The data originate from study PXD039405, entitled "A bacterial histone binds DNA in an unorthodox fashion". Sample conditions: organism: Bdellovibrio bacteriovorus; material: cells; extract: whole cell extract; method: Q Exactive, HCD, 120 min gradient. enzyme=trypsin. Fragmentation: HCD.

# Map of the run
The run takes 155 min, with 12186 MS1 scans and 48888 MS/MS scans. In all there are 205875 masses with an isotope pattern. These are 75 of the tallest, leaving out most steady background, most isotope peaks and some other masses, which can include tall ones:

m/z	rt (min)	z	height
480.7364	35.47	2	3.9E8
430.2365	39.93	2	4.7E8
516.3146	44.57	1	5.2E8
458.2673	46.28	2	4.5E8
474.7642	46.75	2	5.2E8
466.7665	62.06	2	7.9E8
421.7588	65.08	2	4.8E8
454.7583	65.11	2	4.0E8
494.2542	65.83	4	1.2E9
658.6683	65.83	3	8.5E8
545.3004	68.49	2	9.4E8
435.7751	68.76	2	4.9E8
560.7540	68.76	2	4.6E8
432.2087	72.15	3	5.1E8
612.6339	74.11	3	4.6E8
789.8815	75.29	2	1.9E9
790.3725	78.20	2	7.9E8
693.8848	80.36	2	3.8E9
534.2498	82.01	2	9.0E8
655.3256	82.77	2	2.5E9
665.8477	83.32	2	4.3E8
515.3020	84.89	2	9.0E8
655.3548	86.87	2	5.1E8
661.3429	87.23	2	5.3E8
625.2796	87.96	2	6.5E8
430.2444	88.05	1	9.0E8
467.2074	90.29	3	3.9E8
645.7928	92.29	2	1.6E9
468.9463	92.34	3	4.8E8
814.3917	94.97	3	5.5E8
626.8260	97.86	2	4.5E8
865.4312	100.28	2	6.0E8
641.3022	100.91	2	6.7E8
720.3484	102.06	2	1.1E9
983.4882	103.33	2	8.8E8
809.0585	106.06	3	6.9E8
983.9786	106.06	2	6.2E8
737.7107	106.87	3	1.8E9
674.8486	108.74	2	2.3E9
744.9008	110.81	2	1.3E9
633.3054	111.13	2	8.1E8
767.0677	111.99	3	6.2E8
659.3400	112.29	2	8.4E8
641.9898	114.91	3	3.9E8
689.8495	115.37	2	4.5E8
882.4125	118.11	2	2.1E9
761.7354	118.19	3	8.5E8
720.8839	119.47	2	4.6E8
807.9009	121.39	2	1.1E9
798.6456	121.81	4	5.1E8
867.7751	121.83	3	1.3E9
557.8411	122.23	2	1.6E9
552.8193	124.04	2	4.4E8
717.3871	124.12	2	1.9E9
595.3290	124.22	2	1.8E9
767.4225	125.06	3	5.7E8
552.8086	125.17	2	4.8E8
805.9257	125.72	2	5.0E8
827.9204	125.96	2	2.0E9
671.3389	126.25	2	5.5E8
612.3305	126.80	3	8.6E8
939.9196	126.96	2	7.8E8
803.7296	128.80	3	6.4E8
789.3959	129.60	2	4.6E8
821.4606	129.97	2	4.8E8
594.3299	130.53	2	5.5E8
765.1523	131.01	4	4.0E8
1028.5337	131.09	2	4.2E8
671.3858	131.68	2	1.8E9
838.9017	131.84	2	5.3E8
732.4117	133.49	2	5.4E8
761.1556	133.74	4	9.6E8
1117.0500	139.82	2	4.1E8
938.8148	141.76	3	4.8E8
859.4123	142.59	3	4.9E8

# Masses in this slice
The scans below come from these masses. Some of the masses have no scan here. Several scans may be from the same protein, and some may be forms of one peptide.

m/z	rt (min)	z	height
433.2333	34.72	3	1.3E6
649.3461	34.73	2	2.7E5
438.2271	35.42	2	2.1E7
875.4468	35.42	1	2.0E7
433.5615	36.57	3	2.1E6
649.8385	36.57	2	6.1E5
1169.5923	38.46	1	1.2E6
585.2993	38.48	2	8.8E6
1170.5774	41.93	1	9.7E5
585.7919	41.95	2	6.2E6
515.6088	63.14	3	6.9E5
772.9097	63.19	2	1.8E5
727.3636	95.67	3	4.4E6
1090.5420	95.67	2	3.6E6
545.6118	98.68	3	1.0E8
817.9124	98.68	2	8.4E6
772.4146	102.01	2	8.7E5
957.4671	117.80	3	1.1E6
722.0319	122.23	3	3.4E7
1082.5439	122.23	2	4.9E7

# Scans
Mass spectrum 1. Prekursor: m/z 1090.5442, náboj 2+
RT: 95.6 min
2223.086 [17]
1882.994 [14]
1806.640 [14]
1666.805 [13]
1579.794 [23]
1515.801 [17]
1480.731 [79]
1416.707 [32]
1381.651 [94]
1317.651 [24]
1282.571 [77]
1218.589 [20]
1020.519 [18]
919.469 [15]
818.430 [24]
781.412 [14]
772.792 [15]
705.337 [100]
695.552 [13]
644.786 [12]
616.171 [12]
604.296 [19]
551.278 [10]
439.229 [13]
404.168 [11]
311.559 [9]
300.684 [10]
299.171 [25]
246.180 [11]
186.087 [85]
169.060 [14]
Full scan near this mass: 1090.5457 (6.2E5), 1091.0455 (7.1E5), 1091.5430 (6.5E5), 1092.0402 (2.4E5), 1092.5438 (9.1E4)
Best candidate: GQLTGGSVVVDM(ox)TTITNEDVK
How sure: 99%
Next best: none
Source protein: YCE I like family protein (Bd2001, Q6MLK7)
Labelled peaks: 169.060: b2-NH3, 186.087: b2, 246.180: y2, 299.171: b3, 439.229: b5-H2O, 604.296: y5, 705.337: y6, 781.412: b9-H2O, 818.430: y7, 919.469: y8, 1020.519: y9, 1218.589: y11-CH4SO, 1282.571: y11, 1317.651: y12-CH4SO, 1381.651: y12, 1480.731: y13, 1579.794: y14, 1666.805: y15

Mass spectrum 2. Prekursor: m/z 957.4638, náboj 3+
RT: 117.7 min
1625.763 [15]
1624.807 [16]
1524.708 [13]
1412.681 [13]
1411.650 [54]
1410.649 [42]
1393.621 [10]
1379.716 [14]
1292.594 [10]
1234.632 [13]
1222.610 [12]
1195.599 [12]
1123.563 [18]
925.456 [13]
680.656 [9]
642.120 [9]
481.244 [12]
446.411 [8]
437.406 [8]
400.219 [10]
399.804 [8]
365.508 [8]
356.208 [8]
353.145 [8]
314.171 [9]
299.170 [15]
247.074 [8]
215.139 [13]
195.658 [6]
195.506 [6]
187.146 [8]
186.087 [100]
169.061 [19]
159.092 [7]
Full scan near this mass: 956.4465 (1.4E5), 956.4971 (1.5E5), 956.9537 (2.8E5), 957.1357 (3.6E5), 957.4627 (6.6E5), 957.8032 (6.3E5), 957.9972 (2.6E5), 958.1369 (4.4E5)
Best candidate: GQLTGGSVVVDMTTITNEDVK(cm)DAGYNK
How sure: 35%
Next best: none
Source protein: YCE I like family protein (Bd2001, Q6MLK7), if the peptide is right
Labelled peaks: 169.061: b2-NH3, 186.087: b2, 187.146: int(LT-CO), 215.139: int(LT), 247.074: int(DM), 299.170: b3, 314.171: int(VVD), 400.219: b4, 481.244: y4, 1292.594: y11-H2O, 1393.621: y12-H2O, 1411.650: y12, 1524.708: y13, 1625.763: y14

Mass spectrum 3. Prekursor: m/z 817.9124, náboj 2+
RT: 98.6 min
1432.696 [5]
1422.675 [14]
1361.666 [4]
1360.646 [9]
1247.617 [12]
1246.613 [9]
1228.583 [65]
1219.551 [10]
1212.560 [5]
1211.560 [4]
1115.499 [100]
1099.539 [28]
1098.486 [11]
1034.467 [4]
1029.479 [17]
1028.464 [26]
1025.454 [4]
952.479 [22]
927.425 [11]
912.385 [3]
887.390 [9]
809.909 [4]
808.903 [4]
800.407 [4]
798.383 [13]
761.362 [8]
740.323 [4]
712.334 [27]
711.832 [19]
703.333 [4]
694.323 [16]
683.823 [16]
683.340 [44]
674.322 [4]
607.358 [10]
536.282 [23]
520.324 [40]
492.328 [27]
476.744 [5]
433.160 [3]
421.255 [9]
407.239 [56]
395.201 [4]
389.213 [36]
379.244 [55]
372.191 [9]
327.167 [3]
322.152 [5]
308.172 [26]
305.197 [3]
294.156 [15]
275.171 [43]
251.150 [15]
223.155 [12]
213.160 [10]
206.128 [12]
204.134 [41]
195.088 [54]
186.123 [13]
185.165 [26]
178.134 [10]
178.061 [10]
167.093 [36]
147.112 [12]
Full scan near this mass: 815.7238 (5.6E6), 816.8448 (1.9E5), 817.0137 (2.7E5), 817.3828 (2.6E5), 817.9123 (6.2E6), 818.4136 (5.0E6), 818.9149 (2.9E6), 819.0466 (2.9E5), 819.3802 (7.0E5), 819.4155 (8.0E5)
Best candidate: LVGHLSTEDFFNAGK
How sure: 99%
Next best: none
Source protein: YCE I like family protein (Bd2001, Q6MLK7)
Labelled peaks: 147.112: y1, 167.093: int(GH-CO), 185.165: a2, 186.123: y2-H2O, 195.088: int(GH), 204.134: y2, 213.160: b2, 223.155: int(HL-CO), 251.150: int(HL), 275.171: y3, 294.156: int(VGH), 308.172: int(GHL), 372.191: y4-NH3, 379.244: a4, 389.213: y4, 395.201: int(GHLS), 407.239: b4, 476.744: b9 2+, 492.328: a5, 520.324: b5, 536.282: y5, 607.358: b6, 674.322: y12-H2O 2+, 683.340: y6, 703.333: y13-NH3 2+, 711.832: y13 2+, 712.334: y13 2+ 13C, 761.362: y14 2+, 798.383: y7, 808.903: precursor-H2O 2+, 927.425: y8, 952.479: b9, 1028.464: y9, 1098.486: y10-NH3, 1099.539: b10, 1115.499: y10, 1211.560: y11-NH3, 1212.560: y11-NH3 13C, 1228.583: y11, 1246.613: b11, 1247.617: b11 13C, 1360.646: b12, 1422.675: y13

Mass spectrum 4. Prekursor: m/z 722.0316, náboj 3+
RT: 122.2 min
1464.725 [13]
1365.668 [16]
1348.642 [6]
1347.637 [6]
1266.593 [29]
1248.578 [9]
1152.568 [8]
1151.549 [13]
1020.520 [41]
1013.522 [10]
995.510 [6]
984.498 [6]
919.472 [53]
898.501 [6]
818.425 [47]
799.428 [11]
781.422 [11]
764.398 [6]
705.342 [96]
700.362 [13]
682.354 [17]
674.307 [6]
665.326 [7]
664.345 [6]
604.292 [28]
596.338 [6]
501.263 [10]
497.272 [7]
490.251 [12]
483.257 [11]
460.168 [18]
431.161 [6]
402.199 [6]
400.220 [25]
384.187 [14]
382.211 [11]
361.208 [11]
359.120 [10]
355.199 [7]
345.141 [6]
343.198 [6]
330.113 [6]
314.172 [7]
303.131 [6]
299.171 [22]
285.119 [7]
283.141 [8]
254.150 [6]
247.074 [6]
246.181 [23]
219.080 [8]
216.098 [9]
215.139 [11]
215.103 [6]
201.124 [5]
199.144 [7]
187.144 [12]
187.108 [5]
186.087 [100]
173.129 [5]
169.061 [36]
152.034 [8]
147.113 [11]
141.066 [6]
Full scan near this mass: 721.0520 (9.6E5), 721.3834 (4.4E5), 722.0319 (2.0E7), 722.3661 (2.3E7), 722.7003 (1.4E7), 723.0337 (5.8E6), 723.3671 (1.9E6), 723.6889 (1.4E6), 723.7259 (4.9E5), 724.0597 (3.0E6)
Relative to scan 1, this peptide measures about 16.00 Da lighter. The peaks in common include scan 1's b2, b3, y2, y5, y6, y7, y8 and y9. Shifted by that mass: scan 1's y11 to 1266.593, y12 to 1365.668, y13 to 1464.725.
Best candidate: GQLTGGSVVVDMTTITNEDVK
How sure: 99%
Next best: none
Source protein: YCE I like family protein (Bd2001, Q6MLK7)
Labelled peaks: 147.113: y1, 169.061: b2-NH3, 186.087: b2, 187.108: int(SV), 187.144: int(LT-CO), 199.144: int(VV), 215.103: int(VD), 215.139: int(LT), 216.098: int(TN), 219.080: int(DM-CO), 246.181: y2, 247.074: int(DM), 299.171: b3, 303.131: int(TGGS), 314.172: int(VVD), 343.198: y3-H2O, 345.141: int(TNE), 359.120: int(NED), 361.208: y3, 382.211: b4-H2O, 400.220: b4, 460.168: int(TNED), 490.251: y4, 604.292: y5, 682.354: b8-H2O, 700.362: b8, 705.342: y6, 781.422: b9-H2O, 799.428: b9, 818.425: y7, 898.501: b10, 919.472: y8, 995.510: b11-H2O, 1013.522: b11, 1020.520: y9, 1248.578: y11-H2O, 1266.593: y11, 1347.637: y12-H2O, 1348.642: y12-H2O 13C, 1365.668: y12, 1464.725: y13

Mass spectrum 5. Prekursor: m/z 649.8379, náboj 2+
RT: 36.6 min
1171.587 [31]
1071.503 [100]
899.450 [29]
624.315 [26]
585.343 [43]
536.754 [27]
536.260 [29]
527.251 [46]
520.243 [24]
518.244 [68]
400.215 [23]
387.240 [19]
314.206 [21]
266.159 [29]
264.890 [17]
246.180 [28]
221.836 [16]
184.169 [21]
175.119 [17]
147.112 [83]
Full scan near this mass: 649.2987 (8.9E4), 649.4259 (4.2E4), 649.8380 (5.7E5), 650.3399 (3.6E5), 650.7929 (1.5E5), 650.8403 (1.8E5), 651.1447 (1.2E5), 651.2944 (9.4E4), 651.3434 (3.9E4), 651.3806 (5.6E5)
Best candidate: KVGDSHN(deam)GGISVK
How sure: 65%
Next best: none
Source protein: YCE I like family protein (Bd2001, Q6MLK7), if the peptide is right
Labelled peaks: 147.112: y1, 246.180: y2, 400.215: b4, 518.244: b11-H2O 2+, 527.251: b11 2+, 536.260: y11 2+, 624.315: b6, 899.450: y9, 1071.503: y11

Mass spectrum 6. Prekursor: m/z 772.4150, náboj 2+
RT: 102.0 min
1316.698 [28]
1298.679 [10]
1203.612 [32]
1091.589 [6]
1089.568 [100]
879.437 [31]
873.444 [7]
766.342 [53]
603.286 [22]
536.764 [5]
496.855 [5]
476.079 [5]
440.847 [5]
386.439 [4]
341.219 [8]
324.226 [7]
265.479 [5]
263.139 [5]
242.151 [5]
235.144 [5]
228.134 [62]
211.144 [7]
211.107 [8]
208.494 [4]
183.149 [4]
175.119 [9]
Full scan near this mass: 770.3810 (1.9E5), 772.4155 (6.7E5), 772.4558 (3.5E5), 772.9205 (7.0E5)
Best candidate: VQLNPLIYGGGQER
How sure: 99%
Next best: none
Source protein: cysteine desulfurase (spl1, Q6MNP8)
Labelled peaks: 175.119: y1, 183.149: int(PL-CO), 211.107: b2-NH3, 211.144: int(PL), 228.134: b2, 242.151: int(QL), 324.226: int(PLI), 341.219: b3, 603.286: y6, 766.342: y7, 879.437: y8, 1089.568: y10, 1203.612: y11, 1298.679: y12-H2O, 1316.698: y12

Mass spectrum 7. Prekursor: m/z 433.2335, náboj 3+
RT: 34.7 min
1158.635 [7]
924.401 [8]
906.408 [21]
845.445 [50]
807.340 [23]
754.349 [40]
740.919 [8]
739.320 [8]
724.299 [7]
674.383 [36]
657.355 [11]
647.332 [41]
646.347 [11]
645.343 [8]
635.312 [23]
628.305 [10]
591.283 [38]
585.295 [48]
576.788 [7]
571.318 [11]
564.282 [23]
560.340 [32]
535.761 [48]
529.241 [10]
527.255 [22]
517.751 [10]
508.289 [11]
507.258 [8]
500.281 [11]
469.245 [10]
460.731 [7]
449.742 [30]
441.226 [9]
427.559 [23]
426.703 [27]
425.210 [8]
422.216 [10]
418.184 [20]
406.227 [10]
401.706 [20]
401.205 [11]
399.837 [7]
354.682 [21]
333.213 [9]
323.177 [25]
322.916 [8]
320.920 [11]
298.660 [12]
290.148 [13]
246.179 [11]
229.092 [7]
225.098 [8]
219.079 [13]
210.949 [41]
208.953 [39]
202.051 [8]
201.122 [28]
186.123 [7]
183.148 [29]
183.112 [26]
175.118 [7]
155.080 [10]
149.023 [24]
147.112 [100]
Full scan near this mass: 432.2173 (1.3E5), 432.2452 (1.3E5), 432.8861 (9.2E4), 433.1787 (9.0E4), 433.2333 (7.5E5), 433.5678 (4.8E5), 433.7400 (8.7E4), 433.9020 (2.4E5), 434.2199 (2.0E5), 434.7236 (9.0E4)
Best candidate: KVGDSHNGGISVK
How sure: 99%
Next best: none
Source protein: YCE I like family protein (Bd2001, Q6MLK7)
Labelled peaks: 147.112: y1, 229.092: int(NGG), 246.179: y2, 333.213: y3, 406.227: y8 2+, 418.184: b9-NH3 2+, 426.703: b9 2+, 427.559: precursor-NH3 3+, 441.226: y9-NH3 2+, 449.742: y9 2+, 469.245: b5-H2O, 507.258: y10 2+, 517.751: b11-H2O 2+, 527.255: y11-NH3 2+, 535.761: y11 2+, 560.340: y6, 576.788: y12-NH3 2+, 585.295: y12 2+, 657.355: y7-NH3, 674.383: y7

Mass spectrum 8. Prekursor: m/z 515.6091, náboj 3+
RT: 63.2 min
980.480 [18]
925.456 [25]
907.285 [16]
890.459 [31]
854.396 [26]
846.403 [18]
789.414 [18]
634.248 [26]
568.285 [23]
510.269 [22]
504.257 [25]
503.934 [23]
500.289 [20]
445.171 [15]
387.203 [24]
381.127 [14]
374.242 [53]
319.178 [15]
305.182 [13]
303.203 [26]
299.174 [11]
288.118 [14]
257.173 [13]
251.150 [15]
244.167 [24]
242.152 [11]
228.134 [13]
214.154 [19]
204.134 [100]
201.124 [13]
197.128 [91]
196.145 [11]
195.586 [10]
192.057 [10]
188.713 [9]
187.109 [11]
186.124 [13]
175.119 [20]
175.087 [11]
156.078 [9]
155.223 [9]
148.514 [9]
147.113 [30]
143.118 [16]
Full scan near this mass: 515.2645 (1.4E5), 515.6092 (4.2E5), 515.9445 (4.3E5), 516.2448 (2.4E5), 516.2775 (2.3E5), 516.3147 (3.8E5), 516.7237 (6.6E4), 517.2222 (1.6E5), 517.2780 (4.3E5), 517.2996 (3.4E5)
Best candidate: QIYLHTDATQAVGK
How sure: 90%
Next best: none
Source protein: cysteine desulfurase (spl1, Q6MNP8)
Labelled peaks: 147.113: y1, 186.124: y2-H2O, 187.109: y2-NH3, 204.134: y2, 214.154: a2, 228.134: int(AVG), 242.152: b2, 251.150: int(LH), 288.118: int(TDA), 299.174: int(QAV), 303.203: y3, 319.178: b5-H2O 2+, 374.242: y4, 387.203: b3-H2O, 500.289: b4-H2O, 789.414: y8, 854.396: b7-NH3, 890.459: y9, 925.456: b8-NH3

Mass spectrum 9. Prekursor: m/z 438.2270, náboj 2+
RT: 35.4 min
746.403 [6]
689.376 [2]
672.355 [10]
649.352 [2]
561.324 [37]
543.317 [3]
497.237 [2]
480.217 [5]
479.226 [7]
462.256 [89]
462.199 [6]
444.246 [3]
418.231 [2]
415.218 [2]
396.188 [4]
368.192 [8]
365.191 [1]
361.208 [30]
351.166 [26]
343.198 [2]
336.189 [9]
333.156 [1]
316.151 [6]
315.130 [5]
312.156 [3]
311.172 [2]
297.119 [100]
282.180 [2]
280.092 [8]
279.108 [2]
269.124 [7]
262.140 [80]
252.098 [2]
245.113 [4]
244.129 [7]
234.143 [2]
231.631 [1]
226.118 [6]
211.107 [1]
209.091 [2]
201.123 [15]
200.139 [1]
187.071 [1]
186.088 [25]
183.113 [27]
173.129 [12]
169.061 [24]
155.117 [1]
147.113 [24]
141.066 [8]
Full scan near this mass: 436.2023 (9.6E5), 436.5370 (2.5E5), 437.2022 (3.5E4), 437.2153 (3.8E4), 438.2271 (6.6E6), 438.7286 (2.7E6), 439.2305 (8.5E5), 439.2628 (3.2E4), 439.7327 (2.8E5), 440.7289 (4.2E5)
Best candidate: EGQVTVDK
How sure: 99%
Next best: none
Source protein: YCE I like family protein (Bd2001, Q6MLK7)
Labelled peaks: 147.113: y1, 169.061: b2-H2O, 173.129: int(VT-CO), 183.113: int(VT-H2O), 186.088: int(GQ), 187.071: b2, 201.123: int(VT), 231.631: y4 2+, 244.129: y2-H2O, 245.113: y2-NH3, 262.140: y2, 297.119: b3-H2O, 315.130: b3, 316.151: int(TVD), 336.189: y6-H2O 2+, 343.198: y3-H2O, 361.208: y3, 365.191: y7-NH3 2+, 396.188: b4-H2O, 415.218: int(VTVD), 444.246: y4-H2O, 462.256: y4, 497.237: b5-H2O, 543.317: y5-H2O, 561.324: y5, 672.355: y6-NH3, 689.376: y6, 746.403: y7

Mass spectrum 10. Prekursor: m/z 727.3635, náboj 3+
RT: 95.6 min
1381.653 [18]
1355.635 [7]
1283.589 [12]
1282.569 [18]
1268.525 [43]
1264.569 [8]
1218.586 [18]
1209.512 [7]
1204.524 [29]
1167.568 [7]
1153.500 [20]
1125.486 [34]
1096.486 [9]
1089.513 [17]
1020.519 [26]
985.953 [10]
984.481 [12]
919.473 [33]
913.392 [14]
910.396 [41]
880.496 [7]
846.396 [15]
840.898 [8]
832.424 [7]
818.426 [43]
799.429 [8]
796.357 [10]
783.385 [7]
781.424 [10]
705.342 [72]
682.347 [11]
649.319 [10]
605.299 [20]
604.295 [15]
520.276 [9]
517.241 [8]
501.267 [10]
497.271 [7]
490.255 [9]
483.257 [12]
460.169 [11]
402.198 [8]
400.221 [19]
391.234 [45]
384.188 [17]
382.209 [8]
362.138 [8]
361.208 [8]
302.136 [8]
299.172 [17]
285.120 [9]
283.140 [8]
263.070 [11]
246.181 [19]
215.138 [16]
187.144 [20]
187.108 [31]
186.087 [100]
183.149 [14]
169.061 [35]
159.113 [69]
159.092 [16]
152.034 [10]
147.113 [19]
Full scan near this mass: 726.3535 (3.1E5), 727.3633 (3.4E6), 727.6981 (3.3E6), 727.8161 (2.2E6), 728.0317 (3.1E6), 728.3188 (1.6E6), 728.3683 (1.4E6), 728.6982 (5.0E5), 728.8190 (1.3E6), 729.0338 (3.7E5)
The same neutral mass as scan 1, at another charge and at about the same time. The peaks in common include that scan's b3, y2, y5, y6, y7, y8, y9 and y12.
Best candidate: GQLTGGSVVVDM(ox)TTITNEDVK
How sure: 99%
Next best: none
Source protein: YCE I like family protein (Bd2001, Q6MLK7)
Labelled peaks: 147.113: y1, 159.113: int(SV-CO), 169.061: b2-NH3, 186.087: b2, 187.108: int(SV), 187.144: int(LT-CO), 215.138: int(LT), 246.181: y2, 263.070: int(DM(ox)), 299.172: b3, 361.208: y3, 362.138: int(VDM(ox)), 382.209: b4-H2O, 400.221: b4, 460.169: int(TNED), 490.255: y4, 604.295: y5, 682.347: b8-H2O, 705.342: y6, 781.424: b9-H2O, 799.429: b9, 818.426: y7, 880.496: b10-H2O, 919.473: y8, 1020.519: y9, 1167.568: y10, 1218.586: y11-CH4SO, 1264.569: y11-H2O, 1381.653: y12

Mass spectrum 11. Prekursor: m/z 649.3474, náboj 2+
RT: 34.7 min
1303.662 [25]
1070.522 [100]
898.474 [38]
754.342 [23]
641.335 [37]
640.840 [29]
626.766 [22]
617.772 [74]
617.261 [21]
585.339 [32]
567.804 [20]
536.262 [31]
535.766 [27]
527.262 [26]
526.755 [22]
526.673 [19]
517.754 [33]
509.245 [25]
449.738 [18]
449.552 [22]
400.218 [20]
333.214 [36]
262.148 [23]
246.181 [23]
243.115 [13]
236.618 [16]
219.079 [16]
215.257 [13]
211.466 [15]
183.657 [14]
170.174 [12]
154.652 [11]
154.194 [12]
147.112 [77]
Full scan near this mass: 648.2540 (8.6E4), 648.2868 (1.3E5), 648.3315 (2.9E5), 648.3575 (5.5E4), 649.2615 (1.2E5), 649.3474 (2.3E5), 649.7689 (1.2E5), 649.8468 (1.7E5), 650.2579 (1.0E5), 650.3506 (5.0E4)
Same neutral mass as scan 7, at another charge and at about the same time. The peaks in common include scan 7's y1, y2, y3, y9 2+ and y11 2+.
Best candidate: KVGDSHNGGISVK
How sure: 90%
Next best: none
Source protein: YCE I like family protein (Bd2001, Q6MLK7)
Labelled peaks: 147.112: y1, 246.181: y2, 333.214: y3, 400.218: b4, 449.738: y9 2+, 517.754: b11-H2O 2+, 526.755: b11 2+, 535.766: y11 2+, 536.262: y11 2+ 13C, 640.840: precursor-NH3 2+, 898.474: y9, 1070.522: y11

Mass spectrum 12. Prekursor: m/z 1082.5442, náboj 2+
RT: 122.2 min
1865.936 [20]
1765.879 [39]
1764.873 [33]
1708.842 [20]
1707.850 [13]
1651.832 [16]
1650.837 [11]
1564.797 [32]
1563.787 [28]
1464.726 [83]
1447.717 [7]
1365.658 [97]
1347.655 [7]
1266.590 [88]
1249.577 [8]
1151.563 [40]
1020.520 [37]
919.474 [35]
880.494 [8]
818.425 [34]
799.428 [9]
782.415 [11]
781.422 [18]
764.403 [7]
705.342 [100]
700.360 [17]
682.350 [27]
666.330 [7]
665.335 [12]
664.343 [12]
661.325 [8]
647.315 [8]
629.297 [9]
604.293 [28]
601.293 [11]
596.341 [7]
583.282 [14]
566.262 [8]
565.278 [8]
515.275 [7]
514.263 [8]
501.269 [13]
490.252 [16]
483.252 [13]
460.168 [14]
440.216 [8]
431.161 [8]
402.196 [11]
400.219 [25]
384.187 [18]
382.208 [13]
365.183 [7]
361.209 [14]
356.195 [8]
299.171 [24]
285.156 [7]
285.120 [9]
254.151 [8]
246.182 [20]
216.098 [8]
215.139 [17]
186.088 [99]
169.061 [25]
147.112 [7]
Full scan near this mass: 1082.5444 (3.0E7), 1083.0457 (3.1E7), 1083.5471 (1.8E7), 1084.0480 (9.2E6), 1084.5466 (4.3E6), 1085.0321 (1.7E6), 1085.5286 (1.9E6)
The same neutral mass as scan 4, at another charge and at about the same time. Recurring here: that scan's y5, y6, y7, y8, y9, y11, y12 and y13.
Best candidate: GQLTGGSVVVDMTTITNEDVK
How sure: 99%
Next best: none
Source protein: YCE I like family protein (Bd2001, Q6MLK7)
Labelled peaks: 147.112: y1, 169.061: b2-NH3, 186.088: b2, 215.139: int(LT), 216.098: int(TN), 246.182: y2, 299.171: b3, 361.209: y3, 382.208: b4-H2O, 400.219: b4, 440.216: b5-NH3, 460.168: int(TNED), 490.252: y4, 514.263: b6, 583.282: b7-H2O, 601.293: b7, 604.293: y5, 682.350: b8-H2O, 700.360: b8, 705.342: y6, 781.422: b9-H2O, 799.428: b9, 818.425: y7, 880.494: b10-H2O, 919.474: y8, 1020.520: y9, 1151.563: y10, 1266.590: y11, 1347.655: y12-H2O, 1365.658: y12, 1464.726: y13, 1563.787: y14, 1564.797: y14 13C, 1650.837: y15, 1651.832: y15 13C, 1707.850: y16, 1708.842: y16 13C, 1764.873: y17, 1765.879: y17 13C, 1865.936: y18

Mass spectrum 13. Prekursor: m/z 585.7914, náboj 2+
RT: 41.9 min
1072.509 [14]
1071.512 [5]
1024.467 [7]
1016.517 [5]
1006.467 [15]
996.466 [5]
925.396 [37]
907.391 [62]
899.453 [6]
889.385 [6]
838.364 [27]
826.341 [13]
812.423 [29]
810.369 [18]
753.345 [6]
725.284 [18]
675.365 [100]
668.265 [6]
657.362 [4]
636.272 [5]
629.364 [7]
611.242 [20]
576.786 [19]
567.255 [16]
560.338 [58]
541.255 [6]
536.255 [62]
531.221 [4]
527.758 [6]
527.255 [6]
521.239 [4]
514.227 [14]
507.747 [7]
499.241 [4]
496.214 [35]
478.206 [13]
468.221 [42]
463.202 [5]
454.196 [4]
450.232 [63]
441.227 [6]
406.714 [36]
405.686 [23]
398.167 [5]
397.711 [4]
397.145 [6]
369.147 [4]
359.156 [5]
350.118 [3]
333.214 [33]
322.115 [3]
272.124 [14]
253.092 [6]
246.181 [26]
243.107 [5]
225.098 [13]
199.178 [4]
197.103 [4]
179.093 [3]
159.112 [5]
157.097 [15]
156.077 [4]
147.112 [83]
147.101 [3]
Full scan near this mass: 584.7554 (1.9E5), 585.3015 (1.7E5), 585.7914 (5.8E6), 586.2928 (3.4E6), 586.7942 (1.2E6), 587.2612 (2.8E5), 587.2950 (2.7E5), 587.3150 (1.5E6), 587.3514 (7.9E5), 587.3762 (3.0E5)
Relative to scan 7, the neutral mass is about 127.11 Da lighter. Recurring here: that scan's y1, y2, y3 and y6.
Best candidate: VGDSHN(deam)GGISVK
How sure: 99%
Next best: none
Source protein: YCE I like family protein (Bd2001, Q6MLK7)
Labelled peaks: 147.112: y1, 157.097: b2, 197.103: int(SH-CO), 225.098: int(SH), 246.181: y2, 253.092: int(HN(deam)), 272.124: b3, 333.214: y3, 359.156: b4, 397.145: int(GDSH), 397.711: y8-H2O 2+, 406.714: y8 2+, 441.227: y9-H2O 2+, 450.232: y9 2+, 454.196: b10-H2O 2+, 463.202: b10 2+, 468.221: a5, 478.206: b5-H2O, 496.214: b5, 507.747: y10 2+, 527.255: y11-H2O 2+, 527.758: y11-H2O 2+ 13C, 536.255: y11 2+, 560.338: y6, 576.786: precursor-H2O 2+, 611.242: b6, 668.265: b7, 675.365: y7, 725.284: b8, 810.369: a9, 812.423: y8, 838.364: b9, 899.453: y9, 907.391: b10-H2O, 925.396: b10, 996.466: y10-H2O, 1024.467: b11, 1071.512: y11

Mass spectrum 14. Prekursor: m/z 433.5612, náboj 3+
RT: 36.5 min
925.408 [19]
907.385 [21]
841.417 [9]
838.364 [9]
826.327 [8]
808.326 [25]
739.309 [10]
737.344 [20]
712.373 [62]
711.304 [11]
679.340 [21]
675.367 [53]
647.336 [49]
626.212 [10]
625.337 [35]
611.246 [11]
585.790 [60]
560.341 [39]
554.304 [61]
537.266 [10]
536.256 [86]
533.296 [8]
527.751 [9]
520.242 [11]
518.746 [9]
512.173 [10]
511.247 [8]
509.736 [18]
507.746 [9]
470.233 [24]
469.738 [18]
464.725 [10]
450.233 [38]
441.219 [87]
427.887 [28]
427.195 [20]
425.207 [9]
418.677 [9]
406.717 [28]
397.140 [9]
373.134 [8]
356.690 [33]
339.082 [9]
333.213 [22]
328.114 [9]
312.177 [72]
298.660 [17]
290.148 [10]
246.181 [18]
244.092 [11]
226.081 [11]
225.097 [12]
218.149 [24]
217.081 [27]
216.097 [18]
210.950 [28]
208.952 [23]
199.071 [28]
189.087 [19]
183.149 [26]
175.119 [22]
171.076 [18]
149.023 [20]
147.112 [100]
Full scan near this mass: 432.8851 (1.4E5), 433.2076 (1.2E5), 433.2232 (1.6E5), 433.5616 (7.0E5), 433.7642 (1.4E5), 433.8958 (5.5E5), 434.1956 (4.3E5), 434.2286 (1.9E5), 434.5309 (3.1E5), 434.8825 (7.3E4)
Relative to scan 11, the neutral mass is about 0.98 Da heavier. The peaks in common include scan 11's y1, y2 and y3. Moved by the same mass, divided by the ion's charge: scan 11's y9 2+ to 450.233, y11 2+ to 536.256.
Best candidate: KVGDSHN(deam)GGISVK
How sure: 99%
Next best: none
Source protein: YCE I like family protein (Bd2001, Q6MLK7)
Labelled peaks: 147.112: y1, 246.181: y2, 333.213: y3, 406.717: y8 2+, 418.677: b9-NH3 2+, 427.195: b9 2+, 427.887: precursor-NH3 3+, 450.233: y9 2+, 507.746: y10 2+, 536.256: y11 2+, 560.341: y6, 585.790: y12 2+, 675.367: y7

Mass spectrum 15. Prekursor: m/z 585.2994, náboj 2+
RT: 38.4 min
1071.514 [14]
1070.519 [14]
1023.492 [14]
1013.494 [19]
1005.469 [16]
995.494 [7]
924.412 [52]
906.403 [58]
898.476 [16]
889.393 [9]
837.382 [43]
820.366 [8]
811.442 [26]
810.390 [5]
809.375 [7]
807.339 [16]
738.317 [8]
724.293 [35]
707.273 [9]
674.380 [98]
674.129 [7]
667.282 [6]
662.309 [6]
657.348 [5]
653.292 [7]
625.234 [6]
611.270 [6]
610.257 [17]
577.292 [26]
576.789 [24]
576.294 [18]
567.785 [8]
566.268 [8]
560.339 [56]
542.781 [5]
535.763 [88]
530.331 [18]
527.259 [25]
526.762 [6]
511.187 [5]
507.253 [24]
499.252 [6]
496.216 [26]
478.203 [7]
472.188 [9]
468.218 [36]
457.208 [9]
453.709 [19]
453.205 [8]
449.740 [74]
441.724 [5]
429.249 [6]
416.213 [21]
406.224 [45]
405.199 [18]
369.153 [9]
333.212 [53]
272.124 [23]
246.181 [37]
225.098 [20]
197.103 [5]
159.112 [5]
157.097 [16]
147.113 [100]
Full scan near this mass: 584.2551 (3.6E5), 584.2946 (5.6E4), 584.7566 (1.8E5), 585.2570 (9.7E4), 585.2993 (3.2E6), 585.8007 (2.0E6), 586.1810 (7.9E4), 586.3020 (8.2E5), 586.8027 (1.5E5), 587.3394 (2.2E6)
Relative to scan 13, the neutral mass is about 0.98 Da lighter. The peaks in common include scan 13's b2, b3, b5, y1, y2, y3 and y6. Shifted by that mass: that scan's b6 to 610.257, b7 to 667.282, b8 to 724.293, b9 to 837.382, b10 to 924.412.
Best candidate: VGDSHNGGISVK
How sure: 99%
Next best: none
Source protein: YCE I like family protein (Bd2001, Q6MLK7)
Labelled peaks: 147.113: y1, 157.097: b2, 197.103: int(SH-CO), 225.098: int(SH), 246.181: y2, 272.124: b3, 333.212: y3, 406.224: y8 2+, 449.740: y9 2+, 453.709: b10-H2O 2+, 468.218: a5, 478.203: b5-H2O, 496.216: b5, 507.253: y10 2+, 526.762: y11-H2O 2+, 535.763: y11 2+, 560.339: y6, 576.294: precursor-H2O 2+, 576.789: precursor-NH3 2+, 577.292: precursor-NH3 2+ 13C, 610.257: b6, 657.348: y7-NH3, 667.282: b7, 674.380: y7, 707.273: b8-NH3, 724.293: b8, 811.442: y8, 837.382: b9, 898.476: y9, 906.403: b10-H2O, 924.412: b10, 995.494: y10-H2O, 1005.469: b11-H2O, 1013.494: y10, 1023.492: b11, 1070.519: y11, 1071.514: y11 13C

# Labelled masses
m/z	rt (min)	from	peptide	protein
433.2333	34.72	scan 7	KVGDSHNGGISVK	YCE I like family protein (Q6MLK7)
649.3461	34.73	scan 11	KVGDSHNGGISVK	YCE I like family protein (Q6MLK7)
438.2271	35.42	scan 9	EGQVTVDK	YCE I like family protein (Q6MLK7)
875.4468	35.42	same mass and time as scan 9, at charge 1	EGQVTVDK	YCE I like family protein (Q6MLK7)
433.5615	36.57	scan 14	KVGDSHN(deam)GGISVK	YCE I like family protein (Q6MLK7)
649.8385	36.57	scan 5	KVGDSHN(deam)GGISVK (uncertain)	YCE I like family protein (Q6MLK7), if the peptide is right
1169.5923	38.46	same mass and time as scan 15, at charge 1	VGDSHNGGISVK	YCE I like family protein (Q6MLK7)
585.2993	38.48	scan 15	VGDSHNGGISVK	YCE I like family protein (Q6MLK7)
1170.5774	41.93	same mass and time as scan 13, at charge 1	VGDSHN(deam)GGISVK	YCE I like family protein (Q6MLK7)
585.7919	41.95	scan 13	VGDSHN(deam)GGISVK	YCE I like family protein (Q6MLK7)
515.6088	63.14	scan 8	QIYLHTDATQAVGK	spl1
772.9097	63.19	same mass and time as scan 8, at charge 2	QIYLHTDATQAVGK	spl1
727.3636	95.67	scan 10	GQLTGGSVVVDM(ox)TTITNEDVK	YCE I like family protein (Q6MLK7)
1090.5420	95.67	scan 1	GQLTGGSVVVDM(ox)TTITNEDVK	YCE I like family protein (Q6MLK7)
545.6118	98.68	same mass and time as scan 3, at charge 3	LVGHLSTEDFFNAGK	YCE I like family protein (Q6MLK7)
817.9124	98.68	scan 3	LVGHLSTEDFFNAGK	YCE I like family protein (Q6MLK7)
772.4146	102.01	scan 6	VQLNPLIYGGGQER	spl1
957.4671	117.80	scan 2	GQLTGGSVVVDMTTITNEDVK(cm)DAGYNK (only a guess)	YCE I like family protein (Q6MLK7), if the peptide is right
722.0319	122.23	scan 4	GQLTGGSVVVDMTTITNEDVK	YCE I like family protein (Q6MLK7)
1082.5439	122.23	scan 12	GQLTGGSVVVDMTTITNEDVK	YCE I like family protein (Q6MLK7)

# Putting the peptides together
- Scans 1, 3, 4, 7, 9, 10, 11, 12, 13, 14 and 15: 5 peptides of YCE I like family protein (Bd2001, Q6MLK7). These scans cover residues 39-80 and 88-102 of its 196 residues. Scans 2 and 5 may belong here too.
- Scans 6 and 8: 2 peptides of cysteine desulfurase (spl1, Q6MNP8). These scans cover residues 190-203 and 241-254 of its 397 residues.